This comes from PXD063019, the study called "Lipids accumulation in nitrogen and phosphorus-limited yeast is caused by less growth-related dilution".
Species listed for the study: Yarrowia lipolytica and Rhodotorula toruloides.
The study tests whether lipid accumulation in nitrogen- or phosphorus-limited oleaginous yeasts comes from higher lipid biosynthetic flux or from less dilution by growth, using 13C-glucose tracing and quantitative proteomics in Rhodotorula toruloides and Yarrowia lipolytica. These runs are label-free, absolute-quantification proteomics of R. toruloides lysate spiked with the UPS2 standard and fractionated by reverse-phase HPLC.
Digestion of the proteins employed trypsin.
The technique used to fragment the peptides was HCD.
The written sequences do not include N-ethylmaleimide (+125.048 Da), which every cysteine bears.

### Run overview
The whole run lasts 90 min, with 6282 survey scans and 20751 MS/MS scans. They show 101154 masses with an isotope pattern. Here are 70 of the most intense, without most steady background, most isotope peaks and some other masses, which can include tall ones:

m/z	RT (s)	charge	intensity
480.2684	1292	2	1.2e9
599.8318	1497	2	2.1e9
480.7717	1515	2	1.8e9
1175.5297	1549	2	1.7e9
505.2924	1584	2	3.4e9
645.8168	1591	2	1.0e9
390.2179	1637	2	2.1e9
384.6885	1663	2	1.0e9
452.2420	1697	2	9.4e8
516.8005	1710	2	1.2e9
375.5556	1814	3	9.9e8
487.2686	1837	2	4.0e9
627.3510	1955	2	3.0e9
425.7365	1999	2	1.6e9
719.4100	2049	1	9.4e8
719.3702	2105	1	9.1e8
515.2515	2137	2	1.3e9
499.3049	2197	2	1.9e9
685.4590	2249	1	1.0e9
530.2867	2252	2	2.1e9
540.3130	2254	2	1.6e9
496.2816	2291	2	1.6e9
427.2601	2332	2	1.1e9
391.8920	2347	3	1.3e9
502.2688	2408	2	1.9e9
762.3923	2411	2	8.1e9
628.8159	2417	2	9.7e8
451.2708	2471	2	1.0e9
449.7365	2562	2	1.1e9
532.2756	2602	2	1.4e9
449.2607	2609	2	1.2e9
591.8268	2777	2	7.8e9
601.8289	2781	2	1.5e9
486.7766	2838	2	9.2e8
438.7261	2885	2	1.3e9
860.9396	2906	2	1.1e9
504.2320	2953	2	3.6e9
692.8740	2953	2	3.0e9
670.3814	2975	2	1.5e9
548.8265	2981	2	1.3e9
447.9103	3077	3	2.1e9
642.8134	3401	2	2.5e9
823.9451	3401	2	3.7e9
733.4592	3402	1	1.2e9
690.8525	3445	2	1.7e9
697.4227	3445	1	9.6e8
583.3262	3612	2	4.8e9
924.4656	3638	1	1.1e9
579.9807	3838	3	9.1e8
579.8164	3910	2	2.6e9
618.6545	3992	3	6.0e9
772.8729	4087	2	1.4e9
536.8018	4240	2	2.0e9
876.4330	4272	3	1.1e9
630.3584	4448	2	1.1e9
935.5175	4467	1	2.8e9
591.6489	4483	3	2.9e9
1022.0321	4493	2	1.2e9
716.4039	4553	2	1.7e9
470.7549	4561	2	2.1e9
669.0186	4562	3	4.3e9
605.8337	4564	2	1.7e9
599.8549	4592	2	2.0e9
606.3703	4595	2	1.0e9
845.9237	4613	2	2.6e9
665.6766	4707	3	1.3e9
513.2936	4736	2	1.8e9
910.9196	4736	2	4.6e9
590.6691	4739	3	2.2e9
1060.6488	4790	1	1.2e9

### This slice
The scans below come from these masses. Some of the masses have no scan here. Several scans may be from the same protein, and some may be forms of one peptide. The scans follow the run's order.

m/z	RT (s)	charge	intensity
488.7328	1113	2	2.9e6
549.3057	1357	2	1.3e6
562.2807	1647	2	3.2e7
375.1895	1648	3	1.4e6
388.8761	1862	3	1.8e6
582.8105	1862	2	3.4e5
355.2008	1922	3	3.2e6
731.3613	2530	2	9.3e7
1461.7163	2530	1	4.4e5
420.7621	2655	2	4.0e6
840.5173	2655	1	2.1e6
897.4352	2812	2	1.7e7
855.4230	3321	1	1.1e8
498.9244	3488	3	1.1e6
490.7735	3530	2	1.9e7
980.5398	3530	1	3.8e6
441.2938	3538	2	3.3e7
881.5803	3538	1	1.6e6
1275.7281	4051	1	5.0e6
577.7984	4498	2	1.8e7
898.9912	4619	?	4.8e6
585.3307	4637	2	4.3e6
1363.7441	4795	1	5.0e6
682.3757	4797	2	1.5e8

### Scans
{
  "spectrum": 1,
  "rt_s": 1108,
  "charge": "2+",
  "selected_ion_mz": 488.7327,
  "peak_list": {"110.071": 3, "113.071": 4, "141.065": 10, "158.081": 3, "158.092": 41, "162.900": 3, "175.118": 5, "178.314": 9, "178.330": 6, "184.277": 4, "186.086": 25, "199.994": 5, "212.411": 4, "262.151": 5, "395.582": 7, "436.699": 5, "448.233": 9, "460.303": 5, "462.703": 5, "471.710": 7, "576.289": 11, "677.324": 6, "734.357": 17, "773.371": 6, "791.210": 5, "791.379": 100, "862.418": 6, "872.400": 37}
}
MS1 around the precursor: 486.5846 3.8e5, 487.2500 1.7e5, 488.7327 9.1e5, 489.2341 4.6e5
Interpretation: NAGGTQWSR, probability 0.99
Protein: ATP-dependent RNA helicase (RHTO0S_02e02652g, A0A061AME2)
What each peak is:
158.09,a2
175.12,y1
186.09,b2
262.15,y2
448.23,y3
576.29,y4
677.32,y5
734.36,y6
773.37,y7-H2O
791.38,y7
862.42,y8

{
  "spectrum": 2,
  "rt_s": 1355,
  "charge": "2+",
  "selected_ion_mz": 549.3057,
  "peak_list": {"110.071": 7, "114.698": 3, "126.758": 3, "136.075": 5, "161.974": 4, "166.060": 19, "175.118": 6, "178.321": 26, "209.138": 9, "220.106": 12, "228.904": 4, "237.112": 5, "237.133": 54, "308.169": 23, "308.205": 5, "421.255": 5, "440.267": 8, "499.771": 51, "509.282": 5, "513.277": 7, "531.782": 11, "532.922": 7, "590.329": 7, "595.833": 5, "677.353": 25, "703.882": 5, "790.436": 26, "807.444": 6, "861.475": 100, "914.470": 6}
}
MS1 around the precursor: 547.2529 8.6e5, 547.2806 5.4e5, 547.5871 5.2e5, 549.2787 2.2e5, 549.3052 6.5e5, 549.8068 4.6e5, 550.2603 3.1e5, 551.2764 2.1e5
Interpretation: VHALSSSQIR, probability 0.99
Protein: BY PROTMAP: gi|472587509|gb|EMS25005.1| cohesin complex subunit SA-1/2 [Rhodosporidium toruloides NP11] gi|647398558|emb|CDR42575.1| RHTO0S07e01508g1_1 [Rhodosporidium toruloides] (FGENESH: predicted gene_7.15, A0A0K3CDJ1)
What each peak is:
110.07,H immonium
175.12,y1
209.14,a2
237.13,b2
308.17,b3
421.26,b4
499.77,y9++
677.35,y6
790.44,y7
861.48,y8

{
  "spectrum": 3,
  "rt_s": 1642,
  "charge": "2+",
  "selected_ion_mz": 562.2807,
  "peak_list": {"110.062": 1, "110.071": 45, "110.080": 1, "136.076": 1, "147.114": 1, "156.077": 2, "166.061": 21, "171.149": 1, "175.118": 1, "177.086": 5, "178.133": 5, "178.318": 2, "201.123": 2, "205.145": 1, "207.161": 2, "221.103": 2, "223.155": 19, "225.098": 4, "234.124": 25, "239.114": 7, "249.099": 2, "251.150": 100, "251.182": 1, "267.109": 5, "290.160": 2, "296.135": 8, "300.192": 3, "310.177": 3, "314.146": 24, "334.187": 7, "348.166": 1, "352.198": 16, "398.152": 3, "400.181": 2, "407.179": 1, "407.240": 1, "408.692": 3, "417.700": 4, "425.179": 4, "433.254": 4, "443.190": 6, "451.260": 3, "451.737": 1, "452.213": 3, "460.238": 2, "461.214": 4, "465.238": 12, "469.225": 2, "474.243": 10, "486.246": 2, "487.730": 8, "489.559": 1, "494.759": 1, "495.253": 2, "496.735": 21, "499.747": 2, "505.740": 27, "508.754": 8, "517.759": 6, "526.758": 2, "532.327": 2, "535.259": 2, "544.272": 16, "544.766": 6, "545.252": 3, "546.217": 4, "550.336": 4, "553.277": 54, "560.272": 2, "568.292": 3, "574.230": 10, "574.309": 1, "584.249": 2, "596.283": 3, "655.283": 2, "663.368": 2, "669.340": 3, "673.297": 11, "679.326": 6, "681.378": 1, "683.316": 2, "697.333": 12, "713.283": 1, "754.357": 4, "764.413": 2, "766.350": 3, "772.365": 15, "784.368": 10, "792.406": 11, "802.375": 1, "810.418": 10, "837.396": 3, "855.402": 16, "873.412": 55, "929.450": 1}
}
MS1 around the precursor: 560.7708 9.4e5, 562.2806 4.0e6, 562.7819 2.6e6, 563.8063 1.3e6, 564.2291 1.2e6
Interpretation: LHTVVMEHSA, probability 0.99
Protein: Adenylyl cyclase-associated protein (AAT19DRAFT_15337, A0A2T0A6Z2)
What each peak is:
110.07,H immonium
177.09,y2
201.12,TV internal
221.10,HT-H2O internal
223.16,a2
225.10,HS internal
239.11,HT internal
249.10,EH-H2O internal
251.15,b2
267.11,EH internal
296.14,y3-H2O
300.19,TVV internal
314.15,y3
334.19,b3-H2O
352.20,b3
398.15,MEH internal
425.18,y4-H2O
433.25,b4-H2O
443.19,y4
465.24,b8-H2O++
474.24,b8++
496.74,y9-H2O++
505.74,y9++
508.75,b9-H2O++
517.76,b9++
532.33,b5-H2O
550.34,b5
553.28,p-H2O++
574.23,y5
655.28,y6-H2O
663.37,b6-H2O
673.30,y6
681.38,b6
754.36,y7-H2O
772.37,y7
792.41,b7-H2O
810.42,b7
855.40,y8-H2O
873.41,y8

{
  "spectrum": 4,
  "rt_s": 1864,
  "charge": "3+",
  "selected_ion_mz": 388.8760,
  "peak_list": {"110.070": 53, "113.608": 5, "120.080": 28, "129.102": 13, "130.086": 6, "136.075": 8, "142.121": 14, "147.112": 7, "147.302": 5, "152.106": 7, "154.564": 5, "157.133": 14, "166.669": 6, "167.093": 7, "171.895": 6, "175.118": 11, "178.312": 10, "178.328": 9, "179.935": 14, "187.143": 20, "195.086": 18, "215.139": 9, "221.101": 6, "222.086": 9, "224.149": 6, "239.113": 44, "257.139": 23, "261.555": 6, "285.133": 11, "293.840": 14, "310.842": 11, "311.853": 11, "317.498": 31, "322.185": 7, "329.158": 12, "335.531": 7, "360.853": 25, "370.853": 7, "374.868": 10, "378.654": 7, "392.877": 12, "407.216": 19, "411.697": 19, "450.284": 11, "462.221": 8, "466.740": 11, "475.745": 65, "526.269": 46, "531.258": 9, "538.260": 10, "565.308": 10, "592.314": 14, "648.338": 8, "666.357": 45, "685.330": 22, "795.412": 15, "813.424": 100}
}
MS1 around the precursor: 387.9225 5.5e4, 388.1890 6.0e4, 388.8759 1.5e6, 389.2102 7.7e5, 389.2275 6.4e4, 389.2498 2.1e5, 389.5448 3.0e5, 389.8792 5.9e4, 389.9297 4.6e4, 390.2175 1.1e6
Interpretation: LTHFTDRFK, probability 0.99
Protein: BY PROTMAP: gi|472587509|gb|EMS25005.1| cohesin complex subunit SA-1/2 [Rhodosporidium toruloides NP11] gi|647398558|emb|CDR42575.1| RHTO0S07e01508g1_1 [Rhodosporidium toruloides] (FGENESH: predicted gene_7.15, A0A0K3CDJ1)
What each peak is:
110.07,H immonium
120.08,F immonium
129.10,y1-H2O
130.09,y1-NH3
147.11,y1
187.14,a2
215.14,b2
221.10,TH-H2O internal
239.11,TH internal
257.14,HF-CO internal
285.13,HF internal
317.50,y7+++
407.22,y6++
450.28,y3
466.74,y7-H2O++
475.75,y7++
526.27,y8++
565.31,y4
666.36,y5
795.41,y6-H2O
813.42,y6

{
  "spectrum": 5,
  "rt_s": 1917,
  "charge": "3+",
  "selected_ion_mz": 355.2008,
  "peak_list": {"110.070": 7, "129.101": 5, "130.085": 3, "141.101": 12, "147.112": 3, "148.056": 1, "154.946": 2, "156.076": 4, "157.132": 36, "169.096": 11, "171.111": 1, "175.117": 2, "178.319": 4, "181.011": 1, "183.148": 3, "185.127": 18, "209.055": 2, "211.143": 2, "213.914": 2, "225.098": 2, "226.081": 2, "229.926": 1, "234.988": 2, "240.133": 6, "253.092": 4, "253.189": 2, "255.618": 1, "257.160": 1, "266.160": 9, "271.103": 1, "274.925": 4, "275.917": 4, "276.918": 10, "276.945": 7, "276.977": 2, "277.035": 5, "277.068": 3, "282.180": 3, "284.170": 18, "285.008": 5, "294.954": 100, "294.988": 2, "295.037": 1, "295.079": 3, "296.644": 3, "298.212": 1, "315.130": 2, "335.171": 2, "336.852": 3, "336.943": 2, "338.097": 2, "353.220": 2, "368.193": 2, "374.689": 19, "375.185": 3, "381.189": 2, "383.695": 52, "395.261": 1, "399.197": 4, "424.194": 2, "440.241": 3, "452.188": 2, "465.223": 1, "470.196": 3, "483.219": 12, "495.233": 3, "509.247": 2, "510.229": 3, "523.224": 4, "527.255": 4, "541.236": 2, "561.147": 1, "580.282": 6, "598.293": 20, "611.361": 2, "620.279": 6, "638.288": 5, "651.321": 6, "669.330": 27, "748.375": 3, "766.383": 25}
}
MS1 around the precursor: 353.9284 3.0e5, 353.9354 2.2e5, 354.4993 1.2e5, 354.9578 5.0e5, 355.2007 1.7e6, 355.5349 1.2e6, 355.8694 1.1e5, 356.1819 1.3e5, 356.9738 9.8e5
Interpretation: unknown

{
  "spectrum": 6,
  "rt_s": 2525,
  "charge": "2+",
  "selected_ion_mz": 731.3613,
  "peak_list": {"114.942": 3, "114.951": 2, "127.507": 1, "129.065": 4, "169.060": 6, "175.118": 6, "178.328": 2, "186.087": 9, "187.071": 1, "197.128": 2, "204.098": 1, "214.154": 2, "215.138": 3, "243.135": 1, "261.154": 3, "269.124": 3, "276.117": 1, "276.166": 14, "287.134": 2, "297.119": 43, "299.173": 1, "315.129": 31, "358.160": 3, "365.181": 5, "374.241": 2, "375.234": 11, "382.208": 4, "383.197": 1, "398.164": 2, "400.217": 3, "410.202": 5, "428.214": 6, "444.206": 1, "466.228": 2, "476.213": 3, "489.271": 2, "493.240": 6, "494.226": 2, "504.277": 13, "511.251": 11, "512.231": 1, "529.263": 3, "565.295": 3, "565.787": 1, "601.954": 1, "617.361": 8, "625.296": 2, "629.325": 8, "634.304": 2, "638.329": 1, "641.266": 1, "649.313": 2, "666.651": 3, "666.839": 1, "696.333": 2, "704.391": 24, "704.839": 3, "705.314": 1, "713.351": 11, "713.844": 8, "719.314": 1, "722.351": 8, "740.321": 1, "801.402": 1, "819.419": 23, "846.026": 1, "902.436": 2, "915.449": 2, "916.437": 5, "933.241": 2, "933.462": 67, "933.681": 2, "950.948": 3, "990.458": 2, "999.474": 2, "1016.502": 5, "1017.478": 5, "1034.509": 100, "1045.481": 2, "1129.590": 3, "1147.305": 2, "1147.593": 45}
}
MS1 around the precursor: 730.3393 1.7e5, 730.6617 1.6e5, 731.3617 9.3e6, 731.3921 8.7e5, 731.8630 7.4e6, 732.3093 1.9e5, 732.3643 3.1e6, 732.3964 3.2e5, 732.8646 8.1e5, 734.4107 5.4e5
Interpretation: EGQLTNDSLEVTR, probability 0.99
Protein: Ribosome biogenesis protein RLP24 (RHTO0S_02e14048g, A0A061APT7)
What each peak is:
169.06,b2-H2O
175.12,y1
186.09,GQ internal
187.07,b2
197.13,LT-H2O internal
215.14,LT internal
243.14,LE internal
276.17,y2
287.13,a3
297.12,b3-H2O
299.17,GQL internal
315.13,b3
375.23,y3
400.22,a4
410.20,b4-H2O
428.21,b4
444.21,LTND internal
504.28,y4
511.25,b5-H2O
512.23,b5-NH3
529.26,b5
565.30,y10-H2O++
565.79,y10-NH3++
617.36,y5
625.30,b6-H2O
629.33,y11-H2O++
638.33,y11++
666.84,y12++
704.39,y6
722.35,p-H2O++
740.32,b7-H2O
801.40,y7-H2O
819.42,y7
915.45,y8-H2O
916.44,y8-NH3
933.46,y8
1016.50,y9-H2O
1017.48,y9-NH3
1034.51,y9
1129.59,y10-H2O
1147.59,y10

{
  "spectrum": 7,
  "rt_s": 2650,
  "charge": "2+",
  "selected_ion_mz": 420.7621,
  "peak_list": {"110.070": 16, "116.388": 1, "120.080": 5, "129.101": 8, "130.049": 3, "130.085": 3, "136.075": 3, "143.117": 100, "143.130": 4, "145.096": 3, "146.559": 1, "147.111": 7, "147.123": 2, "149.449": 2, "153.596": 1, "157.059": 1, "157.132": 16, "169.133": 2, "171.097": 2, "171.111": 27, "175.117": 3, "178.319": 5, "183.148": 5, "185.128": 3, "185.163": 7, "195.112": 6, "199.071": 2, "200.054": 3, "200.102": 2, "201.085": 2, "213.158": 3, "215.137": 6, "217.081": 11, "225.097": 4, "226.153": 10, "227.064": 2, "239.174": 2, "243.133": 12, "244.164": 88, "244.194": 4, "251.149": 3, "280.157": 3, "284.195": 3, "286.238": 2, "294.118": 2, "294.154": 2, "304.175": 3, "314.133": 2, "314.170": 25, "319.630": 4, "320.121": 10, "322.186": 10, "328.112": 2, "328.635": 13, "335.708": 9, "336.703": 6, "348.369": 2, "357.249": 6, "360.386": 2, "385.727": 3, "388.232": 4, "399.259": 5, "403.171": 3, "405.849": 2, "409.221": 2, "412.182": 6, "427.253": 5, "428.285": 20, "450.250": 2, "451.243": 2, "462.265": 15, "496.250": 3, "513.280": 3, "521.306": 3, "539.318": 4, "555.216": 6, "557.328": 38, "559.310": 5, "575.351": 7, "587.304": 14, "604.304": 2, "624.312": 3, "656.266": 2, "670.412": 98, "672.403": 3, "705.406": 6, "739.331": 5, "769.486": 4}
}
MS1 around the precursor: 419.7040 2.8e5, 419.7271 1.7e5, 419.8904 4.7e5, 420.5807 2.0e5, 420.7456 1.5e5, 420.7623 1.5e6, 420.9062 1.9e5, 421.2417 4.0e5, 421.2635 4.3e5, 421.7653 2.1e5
Interpretation: AVIEALPK, probability 0.99
Protein: BY PROTMAP: gi|472587509|gb|EMS25005.1| cohesin complex subunit SA-1/2 [Rhodosporidium toruloides NP11] gi|647398558|emb|CDR42575.1| RHTO0S07e01508g1_1 [Rhodosporidium toruloides] (FGENESH: predicted gene_7.15, A0A0K3CDJ1)
What each peak is:
129.10,y1-H2O
130.09,y1-NH3
143.12,a2
147.11,y1
157.13,AL-CO internal
171.11,b2
185.13,AL internal
185.16,VI-CO internal
201.09,EA internal
213.16,VI internal
215.14,IE-CO internal
226.15,y2-H2O
243.13,IE internal
244.16,y2
284.20,b3
314.17,IEA internal
335.71,y6++
357.25,y3
427.25,IEAL internal
428.29,y4
539.32,y5-H2O
557.33,y5
670.41,y6
769.49,y7

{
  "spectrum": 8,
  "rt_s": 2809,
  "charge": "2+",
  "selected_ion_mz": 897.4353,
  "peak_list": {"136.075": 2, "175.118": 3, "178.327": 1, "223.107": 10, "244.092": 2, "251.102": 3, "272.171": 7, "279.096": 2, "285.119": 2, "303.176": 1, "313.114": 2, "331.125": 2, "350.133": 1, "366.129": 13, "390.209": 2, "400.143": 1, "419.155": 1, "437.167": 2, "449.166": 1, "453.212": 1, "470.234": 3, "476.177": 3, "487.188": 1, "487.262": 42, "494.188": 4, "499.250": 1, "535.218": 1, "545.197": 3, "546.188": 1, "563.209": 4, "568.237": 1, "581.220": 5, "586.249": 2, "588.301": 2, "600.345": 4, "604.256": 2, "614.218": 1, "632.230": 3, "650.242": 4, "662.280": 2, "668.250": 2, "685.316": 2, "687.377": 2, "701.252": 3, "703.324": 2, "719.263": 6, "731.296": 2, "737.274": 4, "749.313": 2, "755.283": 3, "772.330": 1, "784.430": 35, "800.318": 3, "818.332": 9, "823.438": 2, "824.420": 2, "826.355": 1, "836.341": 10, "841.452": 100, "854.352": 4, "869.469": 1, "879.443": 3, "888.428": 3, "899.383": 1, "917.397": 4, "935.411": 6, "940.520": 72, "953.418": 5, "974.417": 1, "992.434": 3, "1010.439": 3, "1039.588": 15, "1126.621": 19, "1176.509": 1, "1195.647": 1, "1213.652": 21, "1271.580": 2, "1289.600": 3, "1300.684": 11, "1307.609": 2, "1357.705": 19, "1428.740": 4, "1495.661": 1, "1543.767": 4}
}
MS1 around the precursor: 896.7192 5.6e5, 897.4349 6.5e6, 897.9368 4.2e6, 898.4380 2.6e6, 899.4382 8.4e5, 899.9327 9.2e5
Interpretation: SYDAGSSSVVGPSLPSQR, probability 0.99
Protein: Uncharacterized protein (FGENESH: predicted gene_13.198, A0A0K3CP80)
What each peak is:
136.08,Y immonium
175.12,y1
223.11,a2
244.09,DAG internal
251.10,b2
279.10,YD internal
303.18,y2
331.13,DAGS internal
350.13,YDA internal
366.13,b3
390.21,y3
419.16,b4-H2O
437.17,b4
470.23,y4-NH3
476.18,b5-H2O
487.26,y4
494.19,b5
563.21,b6-H2O
581.22,b6
600.35,y5
650.24,b7-H2O
668.25,b7
687.38,y6
737.27,b8-H2O
755.28,b8
784.43,y7
823.44,y8-H2O
824.42,y8-NH3
826.36,a9
836.34,b9-H2O
841.45,y8
854.35,b9
888.43,p-H2O++
935.41,b10-H2O
940.52,y9
953.42,b10
992.43,b11-H2O
1010.44,b11
1039.59,y10
1126.62,y11
1176.51,b13-H2O
1195.65,y12-H2O
1213.65,y12
1289.60,b14-H2O
1300.68,y13
1307.61,b14
1357.71,y14
1428.74,y15
1543.77,y16

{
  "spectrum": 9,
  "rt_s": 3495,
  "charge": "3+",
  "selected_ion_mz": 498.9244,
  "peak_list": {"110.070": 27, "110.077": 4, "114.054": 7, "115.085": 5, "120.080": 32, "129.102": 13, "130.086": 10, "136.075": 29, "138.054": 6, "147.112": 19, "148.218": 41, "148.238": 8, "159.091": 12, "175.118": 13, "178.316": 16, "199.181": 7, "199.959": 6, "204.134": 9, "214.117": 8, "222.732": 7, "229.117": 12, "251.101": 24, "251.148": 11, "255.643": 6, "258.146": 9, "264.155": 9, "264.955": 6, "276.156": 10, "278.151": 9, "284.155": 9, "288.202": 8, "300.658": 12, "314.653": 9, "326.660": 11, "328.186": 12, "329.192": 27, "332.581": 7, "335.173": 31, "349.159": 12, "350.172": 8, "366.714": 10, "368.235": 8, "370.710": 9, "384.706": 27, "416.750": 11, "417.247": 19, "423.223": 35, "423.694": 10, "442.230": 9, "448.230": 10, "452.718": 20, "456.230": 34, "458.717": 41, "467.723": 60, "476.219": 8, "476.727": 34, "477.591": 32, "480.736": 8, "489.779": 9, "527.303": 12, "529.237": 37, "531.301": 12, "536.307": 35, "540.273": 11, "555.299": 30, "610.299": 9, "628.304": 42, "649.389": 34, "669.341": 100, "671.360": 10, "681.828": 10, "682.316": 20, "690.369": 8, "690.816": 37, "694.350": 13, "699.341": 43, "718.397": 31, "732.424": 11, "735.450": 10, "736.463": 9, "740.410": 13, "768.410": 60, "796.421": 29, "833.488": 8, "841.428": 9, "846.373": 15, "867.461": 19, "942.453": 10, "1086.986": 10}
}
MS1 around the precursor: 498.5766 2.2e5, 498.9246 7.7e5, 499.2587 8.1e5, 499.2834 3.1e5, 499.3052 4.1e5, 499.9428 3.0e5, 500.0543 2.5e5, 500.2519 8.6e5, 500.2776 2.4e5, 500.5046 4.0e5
Interpretation: QRDEVAM(ox)LIFEK, probability 0.99
Protein: BY PROTMAP: gi|472587509|gb|EMS25005.1| cohesin complex subunit SA-1/2 [Rhodosporidium toruloides NP11] gi|647398558|emb|CDR42575.1| RHTO0S07e01508g1_1 [Rhodosporidium toruloides] (FGENESH: predicted gene_7.15, A0A0K3CDJ1)
What each peak is:
120.08,F immonium
129.10,y1-H2O
130.09,y1-NH3
147.11,y1
258.15,y2-H2O
276.16,y2
314.65,b5++
350.17,b6++
423.22,y3
423.69,b7++
477.59,p-CH4SO+++
529.24,b4
536.31,y4
610.30,b10++
628.30,b5
649.39,y5
682.32,b6-NH3
699.34,b6
732.42,y6-CH4SO
796.42,y6
846.37,b7
867.46,y7

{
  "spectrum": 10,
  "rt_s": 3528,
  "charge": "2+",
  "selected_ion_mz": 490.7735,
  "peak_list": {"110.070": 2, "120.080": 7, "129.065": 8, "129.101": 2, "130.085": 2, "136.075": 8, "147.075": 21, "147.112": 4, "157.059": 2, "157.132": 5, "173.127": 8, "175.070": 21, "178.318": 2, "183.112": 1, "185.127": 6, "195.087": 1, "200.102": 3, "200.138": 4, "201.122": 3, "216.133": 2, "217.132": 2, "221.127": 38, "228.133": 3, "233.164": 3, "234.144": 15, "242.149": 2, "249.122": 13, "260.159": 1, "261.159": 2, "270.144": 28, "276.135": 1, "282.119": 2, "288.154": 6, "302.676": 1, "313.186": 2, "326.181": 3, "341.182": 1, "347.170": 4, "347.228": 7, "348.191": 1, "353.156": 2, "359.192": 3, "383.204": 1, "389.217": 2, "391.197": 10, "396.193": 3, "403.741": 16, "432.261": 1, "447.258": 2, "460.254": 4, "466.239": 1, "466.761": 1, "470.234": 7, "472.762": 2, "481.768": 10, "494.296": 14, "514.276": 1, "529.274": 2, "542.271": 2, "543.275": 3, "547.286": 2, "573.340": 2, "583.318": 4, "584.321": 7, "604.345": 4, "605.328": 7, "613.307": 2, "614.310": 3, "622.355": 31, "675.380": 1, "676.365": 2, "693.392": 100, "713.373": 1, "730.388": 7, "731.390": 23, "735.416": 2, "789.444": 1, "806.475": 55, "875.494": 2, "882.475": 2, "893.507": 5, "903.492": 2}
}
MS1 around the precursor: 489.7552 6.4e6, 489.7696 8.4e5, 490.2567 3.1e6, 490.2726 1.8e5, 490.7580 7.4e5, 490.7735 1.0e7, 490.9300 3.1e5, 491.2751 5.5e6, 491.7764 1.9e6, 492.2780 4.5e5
Interpretation: SSLAQFLSK, probability 0.99
Protein: BY PROTMAP: gi|472587509|gb|EMS25005.1| cohesin complex subunit SA-1/2 [Rhodosporidium toruloides NP11] gi|647398558|emb|CDR42575.1| RHTO0S07e01508g1_1 [Rhodosporidium toruloides] (FGENESH: predicted gene_7.15, A0A0K3CDJ1)
What each peak is:
120.08,F immonium
129.10,y1-H2O
130.09,y1-NH3
147.08,a2
147.11,y1
157.06,b2-H2O
157.13,LA-CO internal
173.13,SL-CO internal
175.07,b2
183.11,SL-H2O internal
185.13,LA internal
200.10,AQ internal
201.12,SL internal
216.13,y2-H2O
233.16,FL-CO internal
234.14,y2
260.16,a3
261.16,FL internal
270.14,b3-H2O
276.14,QF internal
288.15,b3
302.68,y5-H2O++
313.19,LAQ internal
341.18,b4-H2O
347.17,AQF internal
347.23,y3
348.19,FLS internal
359.19,b4
389.22,QFL internal
403.74,y7++
447.26,y8++
460.25,LAQF internal
481.77,p-H2O++
494.30,y4
604.35,y5-H2O
605.33,y5-NH3
622.36,y5
675.38,y6-H2O
676.37,y6-NH3
693.39,y6
789.44,y7-NH3
806.48,y7
875.49,y8-H2O
893.51,y8

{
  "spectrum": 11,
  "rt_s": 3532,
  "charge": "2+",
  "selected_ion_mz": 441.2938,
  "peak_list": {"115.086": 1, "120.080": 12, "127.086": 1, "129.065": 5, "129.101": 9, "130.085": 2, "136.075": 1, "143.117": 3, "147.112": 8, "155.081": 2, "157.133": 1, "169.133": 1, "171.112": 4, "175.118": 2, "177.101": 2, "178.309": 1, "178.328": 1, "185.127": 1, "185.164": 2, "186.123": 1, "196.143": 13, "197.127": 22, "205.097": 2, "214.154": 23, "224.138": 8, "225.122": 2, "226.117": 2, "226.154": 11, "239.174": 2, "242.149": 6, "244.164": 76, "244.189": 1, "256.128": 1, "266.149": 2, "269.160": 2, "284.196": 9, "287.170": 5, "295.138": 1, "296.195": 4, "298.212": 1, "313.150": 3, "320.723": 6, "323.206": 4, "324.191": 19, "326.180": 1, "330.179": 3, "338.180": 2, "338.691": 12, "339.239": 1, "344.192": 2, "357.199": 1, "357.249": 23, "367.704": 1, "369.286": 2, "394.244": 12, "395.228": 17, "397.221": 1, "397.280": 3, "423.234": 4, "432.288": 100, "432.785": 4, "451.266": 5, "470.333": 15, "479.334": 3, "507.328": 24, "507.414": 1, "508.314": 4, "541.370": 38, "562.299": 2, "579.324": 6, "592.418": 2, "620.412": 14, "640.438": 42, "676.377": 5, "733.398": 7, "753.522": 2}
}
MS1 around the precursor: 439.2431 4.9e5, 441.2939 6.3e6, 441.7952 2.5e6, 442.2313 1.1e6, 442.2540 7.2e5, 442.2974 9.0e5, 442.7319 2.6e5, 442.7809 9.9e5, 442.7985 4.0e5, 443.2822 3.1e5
Interpretation: QIVALLPK, probability 0.99
Protein: ATP-dependent RNA helicase (RHTO0S_02e02652g, A0A061AME2)
What each peak is:
129.10,y1-H2O
130.09,y1-NH3
143.12,VA-CO internal
147.11,y1
157.13,AL-CO internal
171.11,VA internal
185.13,AL internal
214.15,a2
224.14,b2-H2O
225.12,b2-NH3
226.15,y2-H2O
242.15,b2
244.16,y2
284.20,IVA internal
298.21,ALL internal
320.72,y6++
323.21,b3-H2O
324.19,b3-NH3
339.24,y3-H2O
357.25,y3
394.24,b4-H2O
395.23,b4-NH3
397.28,IVAL internal
432.29,p-H2O++
432.79,p-NH3++
470.33,y4
507.33,b5-H2O
508.31,b5-NH3
541.37,y5
620.41,b6-H2O
640.44,y6
753.52,y7

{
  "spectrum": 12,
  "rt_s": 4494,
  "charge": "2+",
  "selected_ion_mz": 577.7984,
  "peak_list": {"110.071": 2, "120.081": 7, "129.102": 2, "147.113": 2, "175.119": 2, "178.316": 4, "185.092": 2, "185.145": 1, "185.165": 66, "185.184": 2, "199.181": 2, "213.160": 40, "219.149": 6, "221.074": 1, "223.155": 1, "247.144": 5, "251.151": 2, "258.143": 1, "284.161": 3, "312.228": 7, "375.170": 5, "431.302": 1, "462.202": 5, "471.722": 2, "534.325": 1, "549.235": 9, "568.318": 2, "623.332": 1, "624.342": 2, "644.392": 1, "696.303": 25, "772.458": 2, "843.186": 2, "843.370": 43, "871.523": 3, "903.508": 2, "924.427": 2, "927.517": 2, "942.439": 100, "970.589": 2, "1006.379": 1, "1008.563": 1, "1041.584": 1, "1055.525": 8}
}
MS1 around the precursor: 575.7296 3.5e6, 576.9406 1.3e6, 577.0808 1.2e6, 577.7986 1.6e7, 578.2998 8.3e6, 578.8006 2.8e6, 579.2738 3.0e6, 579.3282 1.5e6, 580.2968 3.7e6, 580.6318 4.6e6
Interpretation: VIVFFSSCK, probability 0.99
Protein: ATP-dependent RNA helicase (RHTO0S_02e02652g, A0A061AME2)
What each peak is:
120.08,F immonium
129.10,y1-H2O
147.11,y1
185.17,a2
213.16,b2
219.15,VF-CO internal
247.14,VF internal
312.23,b3
375.17,y2
462.20,y3
471.72,y7++
549.24,y4
696.30,y5
843.37,y6
924.43,y7-H2O
942.44,y7
1055.53,y8

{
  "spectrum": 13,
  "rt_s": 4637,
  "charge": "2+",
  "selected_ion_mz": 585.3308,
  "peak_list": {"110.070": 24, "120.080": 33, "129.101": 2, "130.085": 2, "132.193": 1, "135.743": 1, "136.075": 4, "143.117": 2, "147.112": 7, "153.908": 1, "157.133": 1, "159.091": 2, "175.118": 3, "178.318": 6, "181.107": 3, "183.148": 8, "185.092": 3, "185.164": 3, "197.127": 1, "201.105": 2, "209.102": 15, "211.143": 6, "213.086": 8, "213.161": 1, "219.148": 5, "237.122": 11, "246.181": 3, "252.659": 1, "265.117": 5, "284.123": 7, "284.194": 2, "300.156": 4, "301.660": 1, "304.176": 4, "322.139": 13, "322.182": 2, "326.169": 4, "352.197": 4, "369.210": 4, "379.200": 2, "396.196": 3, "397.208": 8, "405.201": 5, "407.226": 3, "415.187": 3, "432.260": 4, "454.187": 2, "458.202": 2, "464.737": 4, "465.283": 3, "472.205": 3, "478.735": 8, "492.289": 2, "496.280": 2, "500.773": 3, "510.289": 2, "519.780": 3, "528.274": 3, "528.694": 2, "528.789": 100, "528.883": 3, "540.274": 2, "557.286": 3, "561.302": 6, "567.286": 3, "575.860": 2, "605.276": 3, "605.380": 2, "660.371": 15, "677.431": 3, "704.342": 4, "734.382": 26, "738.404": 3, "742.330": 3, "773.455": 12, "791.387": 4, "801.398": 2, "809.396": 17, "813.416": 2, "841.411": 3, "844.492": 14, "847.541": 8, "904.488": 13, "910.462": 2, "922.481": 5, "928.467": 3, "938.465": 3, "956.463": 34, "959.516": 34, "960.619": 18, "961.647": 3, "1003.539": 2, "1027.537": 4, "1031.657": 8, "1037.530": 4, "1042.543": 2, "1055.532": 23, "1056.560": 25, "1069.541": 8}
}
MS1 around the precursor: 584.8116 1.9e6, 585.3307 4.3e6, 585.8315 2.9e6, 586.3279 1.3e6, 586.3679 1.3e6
Interpretation: LPDALVEWVK, probability 0.99
Protein: HOOK protein-domain containing protein (AAT19DRAFT_13852, A0A2T0A9Y9)
What each peak is:
129.10,y1-H2O
130.09,y1-NH3
147.11,y1
159.09,W immonium
183.15,a2
211.14,b2
246.18,y2
284.12,PDA internal
284.19,ALV internal
300.16,DAL internal
326.17,b3
369.21,a4
379.20,b4-H2O
397.21,b4
432.26,y3
510.29,b5
519.78,y9-H2O++
528.79,y9++
561.30,y4
660.37,y5
738.40,b7
773.46,y6
844.49,y7
959.52,y8
1056.56,y9

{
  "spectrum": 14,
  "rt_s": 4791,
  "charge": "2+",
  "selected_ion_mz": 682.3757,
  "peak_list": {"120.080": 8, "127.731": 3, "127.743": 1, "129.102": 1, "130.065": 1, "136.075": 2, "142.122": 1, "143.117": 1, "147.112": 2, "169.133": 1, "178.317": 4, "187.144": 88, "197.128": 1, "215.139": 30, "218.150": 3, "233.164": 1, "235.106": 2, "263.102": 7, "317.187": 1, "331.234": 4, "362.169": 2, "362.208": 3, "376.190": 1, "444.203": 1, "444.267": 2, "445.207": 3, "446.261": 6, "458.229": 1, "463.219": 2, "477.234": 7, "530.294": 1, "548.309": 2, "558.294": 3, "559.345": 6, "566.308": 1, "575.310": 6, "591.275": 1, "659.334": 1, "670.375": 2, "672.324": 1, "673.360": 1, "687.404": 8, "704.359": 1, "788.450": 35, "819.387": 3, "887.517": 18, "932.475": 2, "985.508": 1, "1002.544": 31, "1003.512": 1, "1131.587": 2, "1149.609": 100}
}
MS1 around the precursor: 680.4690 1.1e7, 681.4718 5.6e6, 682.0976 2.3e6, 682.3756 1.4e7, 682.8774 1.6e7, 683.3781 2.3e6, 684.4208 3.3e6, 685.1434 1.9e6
Interpretation: TIFDVTQLDLAK, probability 0.99
Protein: ATP-dependent RNA helicase (RHTO0S_02e02652g, A0A061AME2)
What each peak is:
120.08,F immonium
129.10,y1-H2O
147.11,y1
187.14,a2
197.13,b2-H2O
215.14,b2
218.15,y2
235.11,FD-CO internal
263.10,FD internal
331.23,y3
362.17,FDV internal
362.21,b3
444.27,y8++
446.26,y4
463.22,FDVT internal
477.23,b4
558.29,b5-H2O
559.35,y5
566.31,y10-H2O++
575.31,y10++
659.33,b6-H2O
670.38,y6-NH3
687.40,y6
788.45,y7
887.52,y8
985.51,y9-NH3
1002.54,y9
1149.61,y10

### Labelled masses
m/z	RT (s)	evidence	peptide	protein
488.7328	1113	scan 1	NAGGTQWSR	ATP-dependent RNA helicase (A0A061AME2)
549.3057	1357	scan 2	VHALSSSQIR	BY PROTMAP: gi|472587509|gb|EMS25005.1| cohesin complex subunit SA-1/2 [Rhodosporidium toruloides NP11] gi|647398558|emb|CDR42575.1| RHTO0S07e01508g1_1 [Rhodosporidium toruloides] (A0A0K3CDJ1)
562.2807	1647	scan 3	LHTVVMEHSA	Adenylyl cyclase-associated protein (A0A2T0A6Z2)
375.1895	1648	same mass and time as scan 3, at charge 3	LHTVVMEHSA	Adenylyl cyclase-associated protein (A0A2T0A6Z2)
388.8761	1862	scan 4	LTHFTDRFK	BY PROTMAP: gi|472587509|gb|EMS25005.1| cohesin complex subunit SA-1/2 [Rhodosporidium toruloides NP11] gi|647398558|emb|CDR42575.1| RHTO0S07e01508g1_1 [Rhodosporidium toruloides] (A0A0K3CDJ1)
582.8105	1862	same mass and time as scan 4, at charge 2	LTHFTDRFK	BY PROTMAP: gi|472587509|gb|EMS25005.1| cohesin complex subunit SA-1/2 [Rhodosporidium toruloides NP11] gi|647398558|emb|CDR42575.1| RHTO0S07e01508g1_1 [Rhodosporidium toruloides] (A0A0K3CDJ1)
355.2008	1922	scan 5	not assigned	-
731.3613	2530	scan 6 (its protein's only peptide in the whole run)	EGQLTNDSLEVTR	Ribosome biogenesis protein RLP24 (A0A061APT7) (rests on one peptide)
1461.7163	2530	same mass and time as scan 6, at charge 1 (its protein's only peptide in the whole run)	EGQLTNDSLEVTR	Ribosome biogenesis protein RLP24 (A0A061APT7) (rests on one peptide)
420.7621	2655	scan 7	AVIEALPK	BY PROTMAP: gi|472587509|gb|EMS25005.1| cohesin complex subunit SA-1/2 [Rhodosporidium toruloides NP11] gi|647398558|emb|CDR42575.1| RHTO0S07e01508g1_1 [Rhodosporidium toruloides] (A0A0K3CDJ1)
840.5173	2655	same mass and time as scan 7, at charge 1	AVIEALPK	BY PROTMAP: gi|472587509|gb|EMS25005.1| cohesin complex subunit SA-1/2 [Rhodosporidium toruloides NP11] gi|647398558|emb|CDR42575.1| RHTO0S07e01508g1_1 [Rhodosporidium toruloides] (A0A0K3CDJ1)
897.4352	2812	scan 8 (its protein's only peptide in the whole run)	SYDAGSSSVVGPSLPSQR	Uncharacterized protein (A0A0K3CP80) (rests on one peptide)
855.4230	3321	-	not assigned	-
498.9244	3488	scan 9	QRDEVAM(ox)LIFEK	BY PROTMAP: gi|472587509|gb|EMS25005.1| cohesin complex subunit SA-1/2 [Rhodosporidium toruloides NP11] gi|647398558|emb|CDR42575.1| RHTO0S07e01508g1_1 [Rhodosporidium toruloides] (A0A0K3CDJ1)
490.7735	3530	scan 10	SSLAQFLSK	BY PROTMAP: gi|472587509|gb|EMS25005.1| cohesin complex subunit SA-1/2 [Rhodosporidium toruloides NP11] gi|647398558|emb|CDR42575.1| RHTO0S07e01508g1_1 [Rhodosporidium toruloides] (A0A0K3CDJ1)
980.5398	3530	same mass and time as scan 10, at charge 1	SSLAQFLSK	BY PROTMAP: gi|472587509|gb|EMS25005.1| cohesin complex subunit SA-1/2 [Rhodosporidium toruloides NP11] gi|647398558|emb|CDR42575.1| RHTO0S07e01508g1_1 [Rhodosporidium toruloides] (A0A0K3CDJ1)
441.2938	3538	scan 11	QIVALLPK	ATP-dependent RNA helicase (A0A061AME2)
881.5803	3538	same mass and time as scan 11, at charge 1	QIVALLPK	ATP-dependent RNA helicase (A0A061AME2)
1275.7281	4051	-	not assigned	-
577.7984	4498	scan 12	VIVFFSSCK	ATP-dependent RNA helicase (A0A061AME2)
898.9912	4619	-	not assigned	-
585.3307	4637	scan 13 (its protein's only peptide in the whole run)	LPDALVEWVK	HOOK protein-domain containing protein (A0A2T0A9Y9) (rests on one peptide)
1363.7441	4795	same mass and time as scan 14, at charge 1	TIFDVTQLDLAK	ATP-dependent RNA helicase (A0A061AME2)
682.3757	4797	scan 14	TIFDVTQLDLAK	ATP-dependent RNA helicase (A0A061AME2)

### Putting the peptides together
- Scans 1, 11, 12 and 14: 4 peptides of ATP-dependent RNA helicase (RHTO0S_02e02652g, A0A061AME2). These scans cover residues 299-306, 379-387, 547-558 and 648-656 of its 656 residues.
- Scans 2, 4, 7, 9 and 10: 5 peptides of BY PROTMAP: gi|472587509|gb|EMS25005.1| cohesin complex subunit SA-1/2 [Rhodosporidium toruloides NP11] gi|647398558|emb|CDR42575.1| RHTO0S07e01508g1_1 [Rhodosporidium toruloides] (FGENESH: predicted gene_7.15, A0A0K3CDJ1). These scans cover residues 246-254, 278-287, 436-444, 481-492 and 749-756 of its 1530 residues.